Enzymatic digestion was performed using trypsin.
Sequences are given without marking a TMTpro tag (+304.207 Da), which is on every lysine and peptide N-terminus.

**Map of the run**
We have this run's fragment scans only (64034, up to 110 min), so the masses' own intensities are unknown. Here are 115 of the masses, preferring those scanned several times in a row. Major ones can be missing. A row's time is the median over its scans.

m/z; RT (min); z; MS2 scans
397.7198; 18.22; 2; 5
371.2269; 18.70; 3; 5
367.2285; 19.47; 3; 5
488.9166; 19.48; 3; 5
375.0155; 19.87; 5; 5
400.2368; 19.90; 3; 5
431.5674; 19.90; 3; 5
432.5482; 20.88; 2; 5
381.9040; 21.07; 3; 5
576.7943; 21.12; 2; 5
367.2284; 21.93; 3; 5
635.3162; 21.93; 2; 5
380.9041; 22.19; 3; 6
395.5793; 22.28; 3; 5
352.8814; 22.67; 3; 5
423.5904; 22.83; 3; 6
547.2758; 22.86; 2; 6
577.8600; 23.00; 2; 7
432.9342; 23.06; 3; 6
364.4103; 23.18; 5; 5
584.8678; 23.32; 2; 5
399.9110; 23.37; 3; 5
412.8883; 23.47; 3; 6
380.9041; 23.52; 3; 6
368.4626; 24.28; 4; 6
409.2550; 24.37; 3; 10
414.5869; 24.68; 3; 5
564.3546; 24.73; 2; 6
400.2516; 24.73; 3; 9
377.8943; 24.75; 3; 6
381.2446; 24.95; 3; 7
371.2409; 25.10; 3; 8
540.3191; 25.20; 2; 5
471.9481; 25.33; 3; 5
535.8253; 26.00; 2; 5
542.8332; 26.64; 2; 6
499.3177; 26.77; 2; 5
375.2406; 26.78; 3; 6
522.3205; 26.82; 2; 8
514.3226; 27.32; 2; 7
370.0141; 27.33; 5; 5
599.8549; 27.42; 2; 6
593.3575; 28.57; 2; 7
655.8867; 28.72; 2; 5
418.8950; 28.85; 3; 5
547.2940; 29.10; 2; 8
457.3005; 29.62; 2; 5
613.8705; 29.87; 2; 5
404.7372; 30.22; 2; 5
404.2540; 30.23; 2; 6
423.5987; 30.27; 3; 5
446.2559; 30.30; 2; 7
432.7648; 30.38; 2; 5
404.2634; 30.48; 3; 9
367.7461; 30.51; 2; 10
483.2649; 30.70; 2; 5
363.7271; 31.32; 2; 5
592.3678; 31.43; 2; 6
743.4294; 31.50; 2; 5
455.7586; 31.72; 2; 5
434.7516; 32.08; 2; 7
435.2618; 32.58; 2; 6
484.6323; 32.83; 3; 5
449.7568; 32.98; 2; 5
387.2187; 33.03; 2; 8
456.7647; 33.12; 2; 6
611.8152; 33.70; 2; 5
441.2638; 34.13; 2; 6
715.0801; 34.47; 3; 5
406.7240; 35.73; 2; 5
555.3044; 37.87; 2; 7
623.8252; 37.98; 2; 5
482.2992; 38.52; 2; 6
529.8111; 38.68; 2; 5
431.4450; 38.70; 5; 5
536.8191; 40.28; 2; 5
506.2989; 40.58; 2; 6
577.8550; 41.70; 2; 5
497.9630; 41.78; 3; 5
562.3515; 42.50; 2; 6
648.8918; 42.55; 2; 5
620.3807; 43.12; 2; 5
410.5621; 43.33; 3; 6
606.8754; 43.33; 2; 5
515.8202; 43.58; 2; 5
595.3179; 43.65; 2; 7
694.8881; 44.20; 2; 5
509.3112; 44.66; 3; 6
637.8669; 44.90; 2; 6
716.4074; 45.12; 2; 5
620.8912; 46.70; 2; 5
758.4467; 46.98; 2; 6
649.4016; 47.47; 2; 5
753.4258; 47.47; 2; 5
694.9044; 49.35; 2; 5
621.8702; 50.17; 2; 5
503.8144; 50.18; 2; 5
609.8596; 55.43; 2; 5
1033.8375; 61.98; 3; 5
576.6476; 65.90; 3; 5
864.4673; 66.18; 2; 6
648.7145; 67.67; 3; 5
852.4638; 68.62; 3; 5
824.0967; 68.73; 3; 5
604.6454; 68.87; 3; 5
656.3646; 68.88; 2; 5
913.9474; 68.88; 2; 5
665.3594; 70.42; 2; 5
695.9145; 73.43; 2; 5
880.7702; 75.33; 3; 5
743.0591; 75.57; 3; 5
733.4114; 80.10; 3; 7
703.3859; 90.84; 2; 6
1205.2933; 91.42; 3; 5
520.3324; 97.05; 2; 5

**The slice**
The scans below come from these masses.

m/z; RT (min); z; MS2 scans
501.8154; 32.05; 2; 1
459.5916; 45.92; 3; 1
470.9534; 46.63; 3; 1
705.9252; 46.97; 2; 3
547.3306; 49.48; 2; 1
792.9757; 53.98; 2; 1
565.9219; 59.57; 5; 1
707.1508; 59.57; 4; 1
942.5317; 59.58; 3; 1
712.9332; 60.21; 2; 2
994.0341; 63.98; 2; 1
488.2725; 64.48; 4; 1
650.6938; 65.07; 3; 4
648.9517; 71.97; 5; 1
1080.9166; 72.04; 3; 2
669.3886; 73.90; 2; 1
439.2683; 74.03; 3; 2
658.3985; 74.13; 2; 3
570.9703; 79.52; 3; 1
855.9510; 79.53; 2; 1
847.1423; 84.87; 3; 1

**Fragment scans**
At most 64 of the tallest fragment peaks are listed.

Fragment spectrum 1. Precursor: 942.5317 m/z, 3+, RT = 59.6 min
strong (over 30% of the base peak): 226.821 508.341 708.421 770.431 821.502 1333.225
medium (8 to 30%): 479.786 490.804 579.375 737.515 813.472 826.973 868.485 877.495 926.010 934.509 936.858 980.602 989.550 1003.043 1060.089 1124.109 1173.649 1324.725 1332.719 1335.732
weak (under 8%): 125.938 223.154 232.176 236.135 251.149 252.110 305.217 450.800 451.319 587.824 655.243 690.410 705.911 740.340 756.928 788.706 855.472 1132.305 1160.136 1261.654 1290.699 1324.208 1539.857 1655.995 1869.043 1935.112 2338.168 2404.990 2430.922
Proposed peptides:
* KQDLTSEEITNHIEAGK 99%
Annotation:
y1 +K	451.319
y2 +G	508.341
y3 +A	579.375
y4 +E	708.421
y5 +I	821.502
y6^2 +H	479.786
y8 +TN	1173.649
b1 +K	737.515
b3 +QD	980.602
b3^2	490.804
b7^2	705.911
b8 +E	1539.857
b8^2	770.431
b9^2 +I	826.973
b10^2 +T	877.495
b11^2 +N	934.509
b12^2 +H	1003.043
b14^2 +IE	1124.109
y4-H2O	690.410
b10-H2O^2	868.485
b11-NH3^2	926.010
prec-NH3^3	936.858
internal-HI-CO	223.154
internal-HI	251.149
internal-NH	252.110
cleaved tag	305.217

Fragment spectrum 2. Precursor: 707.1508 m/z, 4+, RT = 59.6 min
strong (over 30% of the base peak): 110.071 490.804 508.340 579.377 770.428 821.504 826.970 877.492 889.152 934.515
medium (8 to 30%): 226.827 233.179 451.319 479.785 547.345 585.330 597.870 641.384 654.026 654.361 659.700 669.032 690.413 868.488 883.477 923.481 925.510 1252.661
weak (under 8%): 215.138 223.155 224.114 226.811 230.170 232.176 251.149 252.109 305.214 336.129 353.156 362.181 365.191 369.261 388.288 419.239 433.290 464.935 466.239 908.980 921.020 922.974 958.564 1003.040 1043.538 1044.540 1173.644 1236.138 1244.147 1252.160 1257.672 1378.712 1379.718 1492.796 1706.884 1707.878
The same neutral mass as scan 1, at another charge and at about the same time. Shared peaks include that scan's b11^2, b12^2, y1, y2, y3, y5, y6^2 and y8.
Proposed peptides:
* KQDLTSEEITNHIEAGK 99%
Annotation:
y1 +K	451.319
y2 +G	508.340
y3 +A	579.377
y5 +IE	821.504
y6 +H	958.564
y6^2	479.785
y8 +TN	1173.644
b1^2 +K	369.261
b2^2 +Q	433.290
b3^2 +D	490.804
b4^2 +L	547.345
b5^2 +T	597.870
b6^2 +S	641.384
b8^2 +EE	770.428
b9^2 +I	826.970
b10^2 +T	877.492
b11^2 +N	934.515
b12^2 +H	1003.040
b12^3	669.032
y4-H2O	690.413
b10-H2O^2	868.488
b11-H2O^2	925.510
internal-LT	215.138
internal-HI-CO	223.155
internal-NH-CO	224.114
internal-HI	251.149
internal-NH	252.109
internal-TNH	353.156
internal-NHI	365.191
internal-ITNH	466.239
immonium H	110.071
cleaved tag	305.214

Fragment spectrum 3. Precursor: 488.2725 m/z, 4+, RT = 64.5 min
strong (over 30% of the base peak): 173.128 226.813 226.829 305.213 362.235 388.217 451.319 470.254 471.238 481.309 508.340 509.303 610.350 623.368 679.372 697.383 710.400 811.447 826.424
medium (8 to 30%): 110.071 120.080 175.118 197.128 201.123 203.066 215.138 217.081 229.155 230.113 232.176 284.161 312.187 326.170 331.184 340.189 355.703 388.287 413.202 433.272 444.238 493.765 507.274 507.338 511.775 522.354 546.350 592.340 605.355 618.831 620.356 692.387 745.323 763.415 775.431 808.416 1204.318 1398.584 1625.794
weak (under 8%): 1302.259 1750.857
Proposed peptides:
* GFTSEITVTSN(deam)GK 99%
Annotation:
y1 +K	451.319
y2 +G	508.340
y3 +N(deam)	623.368
y3^2	312.187
y4 +S	710.400
y4^2	355.703
y5 +T	811.447
b1 +G	362.235
b2 +F	509.303
b3 +T	610.350
b4 +S	697.383
b5 +E	826.424
y3-H2O	605.355
y4-H2O	692.387
y9-NH3^2	618.831
b3-H2O	592.340
b4-H2O	679.372
b5-H2O	808.416
a2	481.309
internal-TV-CO	173.128
internal-IT-H2O	197.128
internal-TV	201.123
internal-SN(deam)	203.066
internal-IT	215.138
internal-SE	217.081
immonium F	120.080
cleaved tag	305.213

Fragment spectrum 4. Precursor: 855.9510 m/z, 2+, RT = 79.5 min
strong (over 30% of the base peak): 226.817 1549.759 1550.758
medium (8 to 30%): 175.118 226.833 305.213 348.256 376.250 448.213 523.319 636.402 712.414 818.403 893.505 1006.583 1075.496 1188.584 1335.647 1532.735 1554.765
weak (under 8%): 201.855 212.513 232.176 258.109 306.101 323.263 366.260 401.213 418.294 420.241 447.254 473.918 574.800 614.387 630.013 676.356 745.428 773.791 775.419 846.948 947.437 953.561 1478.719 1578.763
Proposed peptides:
* AFLQELQEASDR 99%
Annotation:
y1 +R	175.118
y4 +ASD	448.213
y7 +LQE	818.403
y8 +E	947.437
y9 +Q	1075.496
y10 +L	1188.584
y11 +F	1335.647
b1 +A	376.250
b2 +F	523.319
b3 +L	636.402
b5 +QE	893.505
b6 +L	1006.583
a1	348.256
prec-H2O^2	846.948
cleaved tag	305.213

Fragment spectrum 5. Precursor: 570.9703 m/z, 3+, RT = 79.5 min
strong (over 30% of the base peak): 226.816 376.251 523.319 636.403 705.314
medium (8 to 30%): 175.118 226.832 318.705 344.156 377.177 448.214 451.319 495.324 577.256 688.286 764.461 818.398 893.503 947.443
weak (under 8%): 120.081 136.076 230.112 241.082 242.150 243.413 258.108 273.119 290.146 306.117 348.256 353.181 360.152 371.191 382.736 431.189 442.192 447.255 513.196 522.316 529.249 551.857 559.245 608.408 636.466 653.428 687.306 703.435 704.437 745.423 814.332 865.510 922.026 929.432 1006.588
Same neutral mass as scan 4, at another charge and at about the same time. The peaks in common include that scan's b2, b3, b5, b6, y1, y4, y7 and y8.
Proposed peptides:
* AFLQELQEASDR 99%
Annotation:
y1 +R	175.118
y2 +D	290.146
y3 +S	377.177
y4 +A	448.214
y5 +E	577.256
y6 +Q	705.314
y7 +L	818.398
y8 +E	947.443
b1 +A	376.251
b2 +F	523.319
b3 +L	636.403
b4 +Q	764.461
b5 +E	893.503
b6 +L	1006.588
y2-NH3	273.119
y3-NH3	360.152
y4-NH3	431.189
y5-H2O	559.245
y6-H2O	687.306
y6-NH3	688.286
y6-H2O^2	344.156
y8-H2O	929.432
y9-H2O^2	529.249
a1	348.256
a2	495.324
a3	608.408
a5	865.510
internal-QE-CO	230.112
internal-LQ	242.150
internal-QE	258.108
internal-LQE-H2O	353.181
internal-LQE	371.191
immonium F	120.081

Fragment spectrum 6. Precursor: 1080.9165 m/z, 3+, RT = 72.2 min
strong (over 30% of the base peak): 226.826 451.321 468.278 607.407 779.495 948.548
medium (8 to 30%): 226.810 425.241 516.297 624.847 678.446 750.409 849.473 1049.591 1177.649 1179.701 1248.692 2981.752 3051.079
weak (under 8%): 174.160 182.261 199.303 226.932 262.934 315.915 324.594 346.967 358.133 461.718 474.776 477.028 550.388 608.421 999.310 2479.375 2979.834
Proposed peptides:
* YPANVVTQAGNDAQVTQVSDVTAGVK 99%
Annotation:
y1 +K	451.321
y2 +V	550.388
y3 +G	607.407
y4 +A	678.446
y5 +T	779.495
y9	1179.701
b1 +Y	468.278
b4 +PAN	750.409
b5 +V	849.473
b6 +V	948.548
b7 +T	1049.591
b8 +Q	1177.649
b9 +A	1248.692
internal-AGND	358.133

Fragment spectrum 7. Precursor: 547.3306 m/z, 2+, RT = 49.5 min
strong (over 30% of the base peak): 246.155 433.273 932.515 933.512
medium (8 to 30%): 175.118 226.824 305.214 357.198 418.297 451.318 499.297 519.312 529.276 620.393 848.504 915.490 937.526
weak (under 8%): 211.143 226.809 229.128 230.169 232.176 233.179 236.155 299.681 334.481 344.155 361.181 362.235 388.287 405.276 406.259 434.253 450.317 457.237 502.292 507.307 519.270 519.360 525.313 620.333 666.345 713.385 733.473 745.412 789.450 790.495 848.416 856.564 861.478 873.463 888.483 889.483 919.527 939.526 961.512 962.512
Proposed peptides:
* TTLIDAR 85%
Annotation:
y1 +R	175.118
y2 +A	246.155
y3 +D	361.181
b1 +T	406.259
b2 +T	507.307
b3 +L	620.393
b4 +I	733.473
b5 +D	848.504
b6 +A	919.527
y2-NH3	229.128
y3-NH3	344.155
y4-NH3	457.237
cleaved tag	305.214

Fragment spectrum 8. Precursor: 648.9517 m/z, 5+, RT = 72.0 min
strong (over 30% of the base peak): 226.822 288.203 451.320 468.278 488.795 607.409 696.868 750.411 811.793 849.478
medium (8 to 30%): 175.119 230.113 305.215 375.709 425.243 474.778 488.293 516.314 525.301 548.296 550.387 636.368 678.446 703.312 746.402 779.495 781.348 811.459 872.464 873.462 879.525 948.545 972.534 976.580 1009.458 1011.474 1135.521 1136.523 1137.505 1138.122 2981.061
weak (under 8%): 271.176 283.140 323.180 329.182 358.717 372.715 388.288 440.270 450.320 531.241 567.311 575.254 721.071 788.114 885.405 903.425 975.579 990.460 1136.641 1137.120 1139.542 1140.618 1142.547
The same neutral mass as scan 6, in a different charge state and at about the same time. Recurring here: that scan's b4, b5, b6, y1, y2, y3, y4 and y5.
Proposed peptides:
* YPANVVTQAGNDAQVTQVSDVTAGVK 90%
Annotation:
y1 +K	451.320
y2 +V	550.387
y3 +G	607.409
y4 +A	678.446
y5 +T	779.495
b1 +Y	468.278
b3 +PA	636.368
b4 +N	750.411
b5 +V	849.478
b6 +V	948.545
y7-H2O	975.579
y7-H2O^2	488.293
internal-TAG	230.113
internal-PAN	283.140
internal-VTQ	329.182
cleaved tag	305.215

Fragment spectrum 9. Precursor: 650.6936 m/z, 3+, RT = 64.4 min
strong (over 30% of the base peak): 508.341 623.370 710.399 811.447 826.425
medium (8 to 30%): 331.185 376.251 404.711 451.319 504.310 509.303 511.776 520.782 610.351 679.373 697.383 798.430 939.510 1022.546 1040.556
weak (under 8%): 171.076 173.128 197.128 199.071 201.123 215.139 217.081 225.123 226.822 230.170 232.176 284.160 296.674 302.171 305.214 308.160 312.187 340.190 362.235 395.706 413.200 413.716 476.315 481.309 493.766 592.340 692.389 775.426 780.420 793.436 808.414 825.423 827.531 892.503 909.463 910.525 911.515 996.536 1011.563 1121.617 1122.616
The same neutral mass as scan 3, at another charge and at about the same time. Recurring here: scan 3's b4, b5, y1, y2, y3, y3^2, y4 and y5.
Proposed peptides:
* GFTSEITVTSN(deam)GK 99%
Annotation:
y1 +K	451.319
y2 +G	508.341
y3 +N(deam)	623.370
y3^2	312.187
y4 +S	710.399
y5 +T	811.447
y7 +TV	1011.563
b1 +G	362.235
b2 +F	509.303
b3 +T	610.351
b4 +S	697.383
b5 +E	826.425
b6 +I	939.510
b7 +T	1040.556
y4-H2O	692.389
y5-H2O	793.436
y6-H2O	892.503
b3-H2O	592.340
b4-H2O	679.373
b5-H2O	808.414
b7-H2O	1022.546
b8-H2O	1121.617
a2	481.309
a5	798.430
a6	911.515
internal-TV-CO	173.128
internal-IT-H2O	197.128
internal-SE-H2O	199.071
internal-TV	201.123
internal-IT	215.139
internal-SE	217.081
internal-TVT-H2O	284.160
internal-TVT	302.171
cleaved tag	305.214
b8-H2O iso1	1122.616

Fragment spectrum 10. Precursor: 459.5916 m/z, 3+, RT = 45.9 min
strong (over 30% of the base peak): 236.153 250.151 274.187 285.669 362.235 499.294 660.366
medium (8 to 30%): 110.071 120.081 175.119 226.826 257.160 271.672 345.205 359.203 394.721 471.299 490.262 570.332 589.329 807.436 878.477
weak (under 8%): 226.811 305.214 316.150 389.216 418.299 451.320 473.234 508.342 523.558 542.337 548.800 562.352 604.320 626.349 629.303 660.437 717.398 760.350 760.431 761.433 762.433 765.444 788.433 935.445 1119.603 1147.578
Proposed peptides:
* GHAFAVTDVR 99%
Annotation:
y1 +R	175.119
y2 +V	274.187
y3 +D	389.216
y4 +T	490.262
y5 +V	589.329
y6 +A	660.366
y7 +F	807.436
y8 +A	878.477
b1 +G	362.235
b2 +H	499.294
b2^2	250.151
b3 +A	570.332
b3^2	285.669
b4 +F	717.398
b4^2	359.203
b5 +A	788.433
b5^2	394.721
y2-NH3	257.160
y4-NH3	473.234
a2	471.299
a3	542.337
internal-VTD	316.150
immonium H	110.071
immonium F	120.081
cleaved tag	305.214

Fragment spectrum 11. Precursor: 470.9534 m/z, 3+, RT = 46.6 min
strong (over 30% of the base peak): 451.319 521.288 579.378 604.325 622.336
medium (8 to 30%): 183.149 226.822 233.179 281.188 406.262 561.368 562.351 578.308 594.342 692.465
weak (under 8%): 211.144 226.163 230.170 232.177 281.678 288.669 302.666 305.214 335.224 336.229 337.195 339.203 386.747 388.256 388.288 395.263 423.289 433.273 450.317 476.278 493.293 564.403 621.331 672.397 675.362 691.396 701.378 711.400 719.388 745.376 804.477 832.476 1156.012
Proposed peptides:
* TDTPIQK 99%
Annotation:
y1 +K	451.319
y1^2	226.163
y2 +Q	579.378
y3 +I	692.465
y4^2 +P	395.263
b1 +T	406.262
b2 +D	521.288
b3 +T	622.336
b4 +P	719.388
b5 +I	832.476
y2-H2O	561.368
y2-NH3	562.351
y2-NH3^2	281.678
y4-NH3^2	386.747
b3-H2O	604.325
b4-H2O	701.378
a2	493.293
a3	594.342
a4	691.396
a5	804.477
internal-PI-CO	183.149
internal-PI	211.144
internal-PIQ	339.203
cleaved tag	305.214

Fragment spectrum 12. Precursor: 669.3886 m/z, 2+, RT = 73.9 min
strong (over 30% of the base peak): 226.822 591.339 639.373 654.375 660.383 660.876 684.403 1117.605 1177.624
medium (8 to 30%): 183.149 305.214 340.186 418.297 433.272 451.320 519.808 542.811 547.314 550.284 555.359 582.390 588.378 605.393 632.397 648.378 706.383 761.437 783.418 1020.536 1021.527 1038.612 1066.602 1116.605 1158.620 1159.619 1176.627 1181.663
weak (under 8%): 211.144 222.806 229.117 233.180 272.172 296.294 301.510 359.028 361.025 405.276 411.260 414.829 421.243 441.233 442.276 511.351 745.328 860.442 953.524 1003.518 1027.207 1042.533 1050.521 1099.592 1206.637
Proposed peptides:
* IVDEIGLPR + a sodium ion in place of a proton (+21.982 Da) (site open) 90%
Annotation:
y2 +PR	272.172
y4 +GL	442.276
y5 +I	555.359
y6 +E	684.403
b1 +I	418.297
b3 +VD(na)	654.375
b4 +E	783.418
b6 +IG	953.524
b7 +L	1066.602
a7	1038.612
prec-H2O^2	660.383
prec-NH3^2	660.876
cleaved tag	305.214

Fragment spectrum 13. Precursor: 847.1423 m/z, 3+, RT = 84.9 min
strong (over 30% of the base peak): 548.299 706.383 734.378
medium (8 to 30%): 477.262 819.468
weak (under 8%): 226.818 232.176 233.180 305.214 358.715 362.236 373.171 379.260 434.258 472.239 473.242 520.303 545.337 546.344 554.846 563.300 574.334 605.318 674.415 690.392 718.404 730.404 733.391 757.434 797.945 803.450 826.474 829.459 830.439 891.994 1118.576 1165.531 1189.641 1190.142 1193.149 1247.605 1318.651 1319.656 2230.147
Proposed peptides:
* EEIKIAETEMPGLMALR 90%
Annotation:
y7	757.434
y10 +TEM	1118.576
y11 +E	1247.605
y12 +A	1318.651
b1 +E	434.258
b2 +E	563.300
b4^2 +IK	554.846
b9^2	826.474
b10^2 +M	891.994
cleaved tag	305.214
y12 iso1	1319.656

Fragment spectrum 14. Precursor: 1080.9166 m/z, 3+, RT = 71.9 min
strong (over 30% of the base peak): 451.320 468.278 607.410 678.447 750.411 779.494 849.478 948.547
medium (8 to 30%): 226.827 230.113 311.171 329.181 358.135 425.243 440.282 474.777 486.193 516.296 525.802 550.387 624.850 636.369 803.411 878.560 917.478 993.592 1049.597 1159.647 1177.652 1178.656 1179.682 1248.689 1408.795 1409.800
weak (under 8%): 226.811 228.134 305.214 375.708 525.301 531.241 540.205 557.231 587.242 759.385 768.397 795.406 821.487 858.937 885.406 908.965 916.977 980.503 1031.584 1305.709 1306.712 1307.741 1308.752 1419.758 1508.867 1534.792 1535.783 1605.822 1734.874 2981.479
The same precursor as scan 6 and at about the same time. The peaks in common include scan 6's b8, b9, y1, y2, y3, y4, y5 and y9.
Proposed peptides:
* YPANVVTQAGNDAQVTQVSDVTAGVK 99%
Annotation:
y1 +K	451.320
y2 +V	550.387
y3 +G	607.410
y4 +A	678.447
y5 +T	779.494
y6 +V	878.560
y7 +D	993.592
y9 +VS	1179.682
y10 +Q	1307.741
y11 +T	1408.795
b1 +Y	468.278
b3 +PA	636.369
b4 +N	750.411
b5 +V	849.478
b6 +V	948.547
b7 +T	1049.597
b8 +Q	1177.652
b9 +A	1248.689
b10 +G	1305.709
b11 +N	1419.758
b12 +D	1534.792
b13 +A	1605.822
b7-H2O	1031.584
b8-H2O	1159.647
a1	440.282
a5	821.487
internal-QV	228.134
internal-TQ	230.113
internal-VTQ-H2O	311.171
internal-VTQ	329.181
internal-AGND	358.135
cleaved tag	305.214
b8 iso1	1178.656
b10 iso1	1306.712
y10 iso1	1308.752
y11 iso1	1409.800
b12 iso1	1535.783

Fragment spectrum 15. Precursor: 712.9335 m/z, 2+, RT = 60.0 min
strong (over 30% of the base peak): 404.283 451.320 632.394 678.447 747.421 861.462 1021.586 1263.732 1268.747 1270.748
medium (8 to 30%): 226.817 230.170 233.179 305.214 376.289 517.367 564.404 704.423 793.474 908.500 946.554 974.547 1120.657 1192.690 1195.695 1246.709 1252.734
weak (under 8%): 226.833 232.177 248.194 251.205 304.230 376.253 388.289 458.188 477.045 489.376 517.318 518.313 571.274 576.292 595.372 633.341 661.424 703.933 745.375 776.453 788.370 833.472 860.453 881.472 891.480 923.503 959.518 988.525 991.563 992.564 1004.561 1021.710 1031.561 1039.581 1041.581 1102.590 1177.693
Proposed peptides:
* VIDDNLK 99%
Annotation:
y1 +K	451.320
y2 +L	564.404
y3 +N	678.447
y4 +D	793.474
y5 +D	908.500
y6 +I	1021.586
b1 +V	404.283
b2 +I	517.367
b3 +D	632.394
b4 +D	747.421
b5 +N	861.462
b6 +L	974.547
y3-NH3	661.424
y4-NH3	776.453
y5-NH3	891.480
y6-NH3	1004.561
a1	376.289
a2	489.376
a5	833.472
a6	946.554
prec-H2O^2	703.933
prec-NH3^2	704.423
internal-IDDN	458.188
cleaved tag	305.214

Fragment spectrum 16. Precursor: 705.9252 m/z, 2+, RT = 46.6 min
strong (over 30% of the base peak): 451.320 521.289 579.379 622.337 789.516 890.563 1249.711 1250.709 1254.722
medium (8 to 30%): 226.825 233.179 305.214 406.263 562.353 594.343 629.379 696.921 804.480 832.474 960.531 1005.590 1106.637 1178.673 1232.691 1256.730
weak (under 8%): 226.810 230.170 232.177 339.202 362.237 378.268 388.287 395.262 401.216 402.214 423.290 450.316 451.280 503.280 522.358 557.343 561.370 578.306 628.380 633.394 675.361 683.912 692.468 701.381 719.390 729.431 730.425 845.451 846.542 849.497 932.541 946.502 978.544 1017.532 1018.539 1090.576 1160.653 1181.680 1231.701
Same neutral mass as scan 11, in a different charge state and at about the same time. The peaks in common include that scan's b2, b3, b4, b5, y1, y2, y3 and y4^2.
Proposed peptides:
* TDTPIQK 99%
Annotation:
y1 +K	451.320
y2 +Q	579.379
y3 +I	692.468
y4 +P	789.516
y4^2	395.262
y5 +T	890.563
y6 +D	1005.590
b1 +T	406.263
b2 +D	521.289
b3 +T	622.337
b4 +P	719.390
b5 +I	832.474
b6 +Q	960.531
y2-H2O	561.370
y2-NH3	562.353
b2-H2O	503.280
b4-H2O	701.381
a1	378.268
a3	594.343
a5	804.480
a6	932.541
prec-H2O^2	696.921
internal-PIQ	339.202
cleaved tag	305.214

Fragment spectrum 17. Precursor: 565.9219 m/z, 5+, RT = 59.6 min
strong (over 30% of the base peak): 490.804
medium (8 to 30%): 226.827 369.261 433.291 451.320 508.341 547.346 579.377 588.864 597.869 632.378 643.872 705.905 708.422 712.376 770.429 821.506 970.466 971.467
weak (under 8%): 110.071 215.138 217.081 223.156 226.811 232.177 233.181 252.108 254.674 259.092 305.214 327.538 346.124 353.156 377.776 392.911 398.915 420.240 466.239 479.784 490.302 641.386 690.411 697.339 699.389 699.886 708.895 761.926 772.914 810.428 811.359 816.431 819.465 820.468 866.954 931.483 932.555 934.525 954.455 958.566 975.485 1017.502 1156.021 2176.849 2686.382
Same neutral mass as scan 1, at another charge and at about the same time. Recurring here: scan 1's b7^2, b8^2, y1, y2, y3, y4, y5 and y6^2.
Proposed peptides:
* KQDLTSEEITNHIEAGK 99%
Annotation:
y1 +K	451.320
y2 +G	508.341
y2^2	254.674
y3 +A	579.377
y4 +E	708.422
y5 +I	821.506
y6 +H	958.566
y6^2	479.784
y9^2 +ITN	643.872
y11^2 +EE	772.914
y12^2 +S	816.431
y13^2 +T	866.954
b1^2 +K	369.261
b2^2 +Q	433.291
b3^2 +D	490.804
b4^2 +L	547.346
b5^2 +T	597.869
b6^2 +S	641.386
b7^2 +E	705.905
b8^2 +E	770.429
y4-H2O	690.411
y10-H2O^2	699.389
y10-NH3^2	699.886
b5-H2O^2	588.864
b6-H2O^2	632.378
internal-LT	215.138
internal-SE	217.081
internal-NH	252.108
internal-EE	259.092
internal-SEE	346.124
internal-TNH	353.156
internal-ITNH	466.239
immonium H	110.071
cleaved tag	305.214

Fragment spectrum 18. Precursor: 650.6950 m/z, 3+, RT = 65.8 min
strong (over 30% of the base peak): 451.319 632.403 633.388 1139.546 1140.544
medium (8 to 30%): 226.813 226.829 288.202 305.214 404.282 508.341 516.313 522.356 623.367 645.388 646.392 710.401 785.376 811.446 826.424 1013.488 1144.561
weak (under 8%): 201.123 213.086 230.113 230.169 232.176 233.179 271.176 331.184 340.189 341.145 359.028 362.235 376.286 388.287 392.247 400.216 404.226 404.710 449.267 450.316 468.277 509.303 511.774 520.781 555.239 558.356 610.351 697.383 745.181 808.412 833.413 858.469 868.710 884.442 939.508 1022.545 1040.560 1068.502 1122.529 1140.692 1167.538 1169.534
Same neutral mass as scan 3, at another charge. Shared peaks include that scan's b3, b4, b5, y1, y2, y3, y4 and y5.
Proposed peptides:
* GFTSEITVTSN(deam)GK 99%
Annotation:
y1 +K	451.319
y2 +G	508.341
y3 +N(deam)	623.367
y4 +S	710.401
y5 +T	811.446
b1 +G	362.235
b2 +F	509.303
b3 +T	610.351
b4 +S	697.383
b5 +E	826.424
b6 +I	939.508
b7 +T	1040.560
b5-H2O	808.412
b7-H2O	1022.545
cleaved tag	305.214

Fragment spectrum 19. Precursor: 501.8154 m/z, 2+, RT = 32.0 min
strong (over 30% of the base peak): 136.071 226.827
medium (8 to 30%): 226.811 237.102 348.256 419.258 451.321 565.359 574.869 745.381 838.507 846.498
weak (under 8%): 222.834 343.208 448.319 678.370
Proposed peptides: no confident match

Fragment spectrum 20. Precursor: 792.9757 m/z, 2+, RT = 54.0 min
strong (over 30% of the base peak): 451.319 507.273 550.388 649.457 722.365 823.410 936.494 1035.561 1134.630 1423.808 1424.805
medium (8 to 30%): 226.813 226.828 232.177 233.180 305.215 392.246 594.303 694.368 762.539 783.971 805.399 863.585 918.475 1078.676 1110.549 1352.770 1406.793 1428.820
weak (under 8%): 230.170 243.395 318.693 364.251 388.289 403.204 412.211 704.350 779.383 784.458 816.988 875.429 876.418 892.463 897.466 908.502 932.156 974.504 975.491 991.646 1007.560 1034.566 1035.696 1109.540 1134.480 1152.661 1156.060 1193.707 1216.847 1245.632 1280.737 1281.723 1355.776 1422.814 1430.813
Proposed peptides:
* SDSQTLVVK 99%
Annotation:
y1 +K	451.319
y2 +V	550.388
y3 +V	649.457
y4 +L	762.539
y5 +T	863.585
y6 +Q	991.646
y7 +S	1078.676
y8 +D	1193.707
b1 +S	392.246
b2 +D	507.273
b3 +S	594.303
b4 +Q	722.365
b5 +T	823.410
b6 +L	936.494
b7 +V	1035.561
b8 +V	1134.630
b4-H2O	704.350
b5-H2O	805.399
b6-H2O	918.475
a1	364.251
a4	694.368
a6	908.502
prec-H2O^2	783.971
prec-NH3^2	784.458
cleaved tag	305.215

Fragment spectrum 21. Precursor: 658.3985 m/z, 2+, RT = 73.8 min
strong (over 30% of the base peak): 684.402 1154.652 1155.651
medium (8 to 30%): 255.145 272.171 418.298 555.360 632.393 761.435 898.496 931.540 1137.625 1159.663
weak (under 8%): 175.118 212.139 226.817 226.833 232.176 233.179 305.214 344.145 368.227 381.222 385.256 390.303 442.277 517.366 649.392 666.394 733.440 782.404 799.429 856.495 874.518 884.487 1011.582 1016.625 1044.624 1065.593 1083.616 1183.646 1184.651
Relative to scan 12, the neutral mass is about 21.98 Da lighter. Recurring here: scan 12's b1, y2, y4, y5 and y6. Moved by the same mass: scan 12's b3 to 632.393, b4 to 761.435, b6 to 931.540, b7 to 1044.624.
Proposed peptides:
* IVDEIGLPR 99%
Annotation:
y1 +R	175.118
y2 +P	272.171
y3 +L	385.256
y4 +G	442.277
y5 +I	555.360
y6 +E	684.402
y7 +D	799.429
y8 +V	898.496
b1 +I	418.298
b2 +V	517.366
b3 +D	632.393
b4 +E	761.435
b5 +I	874.518
b6 +G	931.540
b7 +L	1044.624
y2-NH3	255.145
y3-NH3	368.227
y6-H2O	666.394
y7-NH3	782.404
a1	390.303
a4	733.440
a7	1016.625
prec-H2O^2	649.392
internal-VDE	344.145
cleaved tag	305.214

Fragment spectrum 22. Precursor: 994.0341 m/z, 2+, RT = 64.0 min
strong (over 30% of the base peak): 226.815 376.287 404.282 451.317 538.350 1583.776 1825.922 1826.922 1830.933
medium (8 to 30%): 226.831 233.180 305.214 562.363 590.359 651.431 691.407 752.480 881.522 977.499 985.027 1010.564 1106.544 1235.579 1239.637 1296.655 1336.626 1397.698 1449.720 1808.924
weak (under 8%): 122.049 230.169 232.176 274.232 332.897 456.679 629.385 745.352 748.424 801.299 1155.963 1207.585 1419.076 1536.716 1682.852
Proposed peptides:
* VWTGGGDEETLSK 99%
Annotation:
y1 +K	451.317
y2 +S	538.350
y3 +L	651.431
y4 +T	752.480
y5 +E	881.522
y6 +E	1010.564
y9 +GGD	1239.637
y10 +G	1296.655
y11 +T	1397.698
y12 +W	1583.776
b1 +V	404.282
b2 +W	590.359
b3 +T	691.407
b4 +G	748.424
b7 +GGD	977.499
b8 +E	1106.544
b9 +E	1235.579
b10 +T	1336.626
b11 +L	1449.720
a1	376.287
a2	562.363
a9	1207.585
prec-H2O^2	985.027
cleaved tag	305.214

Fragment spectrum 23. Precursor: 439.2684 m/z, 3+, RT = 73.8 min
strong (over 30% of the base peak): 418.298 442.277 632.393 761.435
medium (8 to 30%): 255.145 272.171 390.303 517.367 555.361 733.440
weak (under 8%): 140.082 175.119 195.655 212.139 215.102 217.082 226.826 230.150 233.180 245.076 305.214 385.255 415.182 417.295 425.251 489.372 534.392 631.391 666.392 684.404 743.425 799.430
Same neutral mass as scan 21, in a different charge state and at about the same time. The peaks in common include scan 21's b4, y1, y2, y3, y4, y5, y6 and y7.
Proposed peptides:
* IVDEIGLPR 99%
Annotation:
y1 +R	175.119
y2 +P	272.171
y3 +L	385.255
y4 +G	442.277
y5 +I	555.361
y6 +E	684.404
y7 +D	799.430
b1 +I	418.298
b2 +V	517.367
b3 +D	632.393
b4 +E	761.435
y2-NH3	255.145
y4-NH3	425.251
y6-H2O	666.392
b4-H2O	743.425
a1	390.303
a2	489.372
a4	733.440
internal-VD	215.102
internal-DE-CO	217.082
internal-DE	245.076
internal-DEIG	415.182
cleaved tag	305.214

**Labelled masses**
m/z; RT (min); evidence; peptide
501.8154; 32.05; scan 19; unassigned
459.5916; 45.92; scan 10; GHAFAVTDVR
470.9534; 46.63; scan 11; TDTPIQK
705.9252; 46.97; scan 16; TDTPIQK
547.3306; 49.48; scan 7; TTLIDAR
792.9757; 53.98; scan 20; SDSQTLVVK
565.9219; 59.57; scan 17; KQDLTSEEITNHIEAGK
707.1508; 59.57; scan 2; KQDLTSEEITNHIEAGK
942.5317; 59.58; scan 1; KQDLTSEEITNHIEAGK
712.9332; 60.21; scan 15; VIDDNLK
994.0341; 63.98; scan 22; VWTGGGDEETLSK
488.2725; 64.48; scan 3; GFTSEITVTSN(deam)GK
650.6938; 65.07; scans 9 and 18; GFTSEITVTSN(deam)GK
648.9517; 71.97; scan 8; YPANVVTQAGNDAQVTQVSDVTAGVK
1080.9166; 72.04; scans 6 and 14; YPANVVTQAGNDAQVTQVSDVTAGVK
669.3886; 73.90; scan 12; IVDEIGLPR with a sodium ion in place of a proton (+21.982 Da); the site is not settled
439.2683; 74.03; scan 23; IVDEIGLPR
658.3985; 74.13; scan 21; IVDEIGLPR
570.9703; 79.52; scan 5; AFLQELQEASDR
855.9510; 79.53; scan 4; AFLQELQEASDR
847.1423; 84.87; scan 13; EEIKIAETEMPGLMALR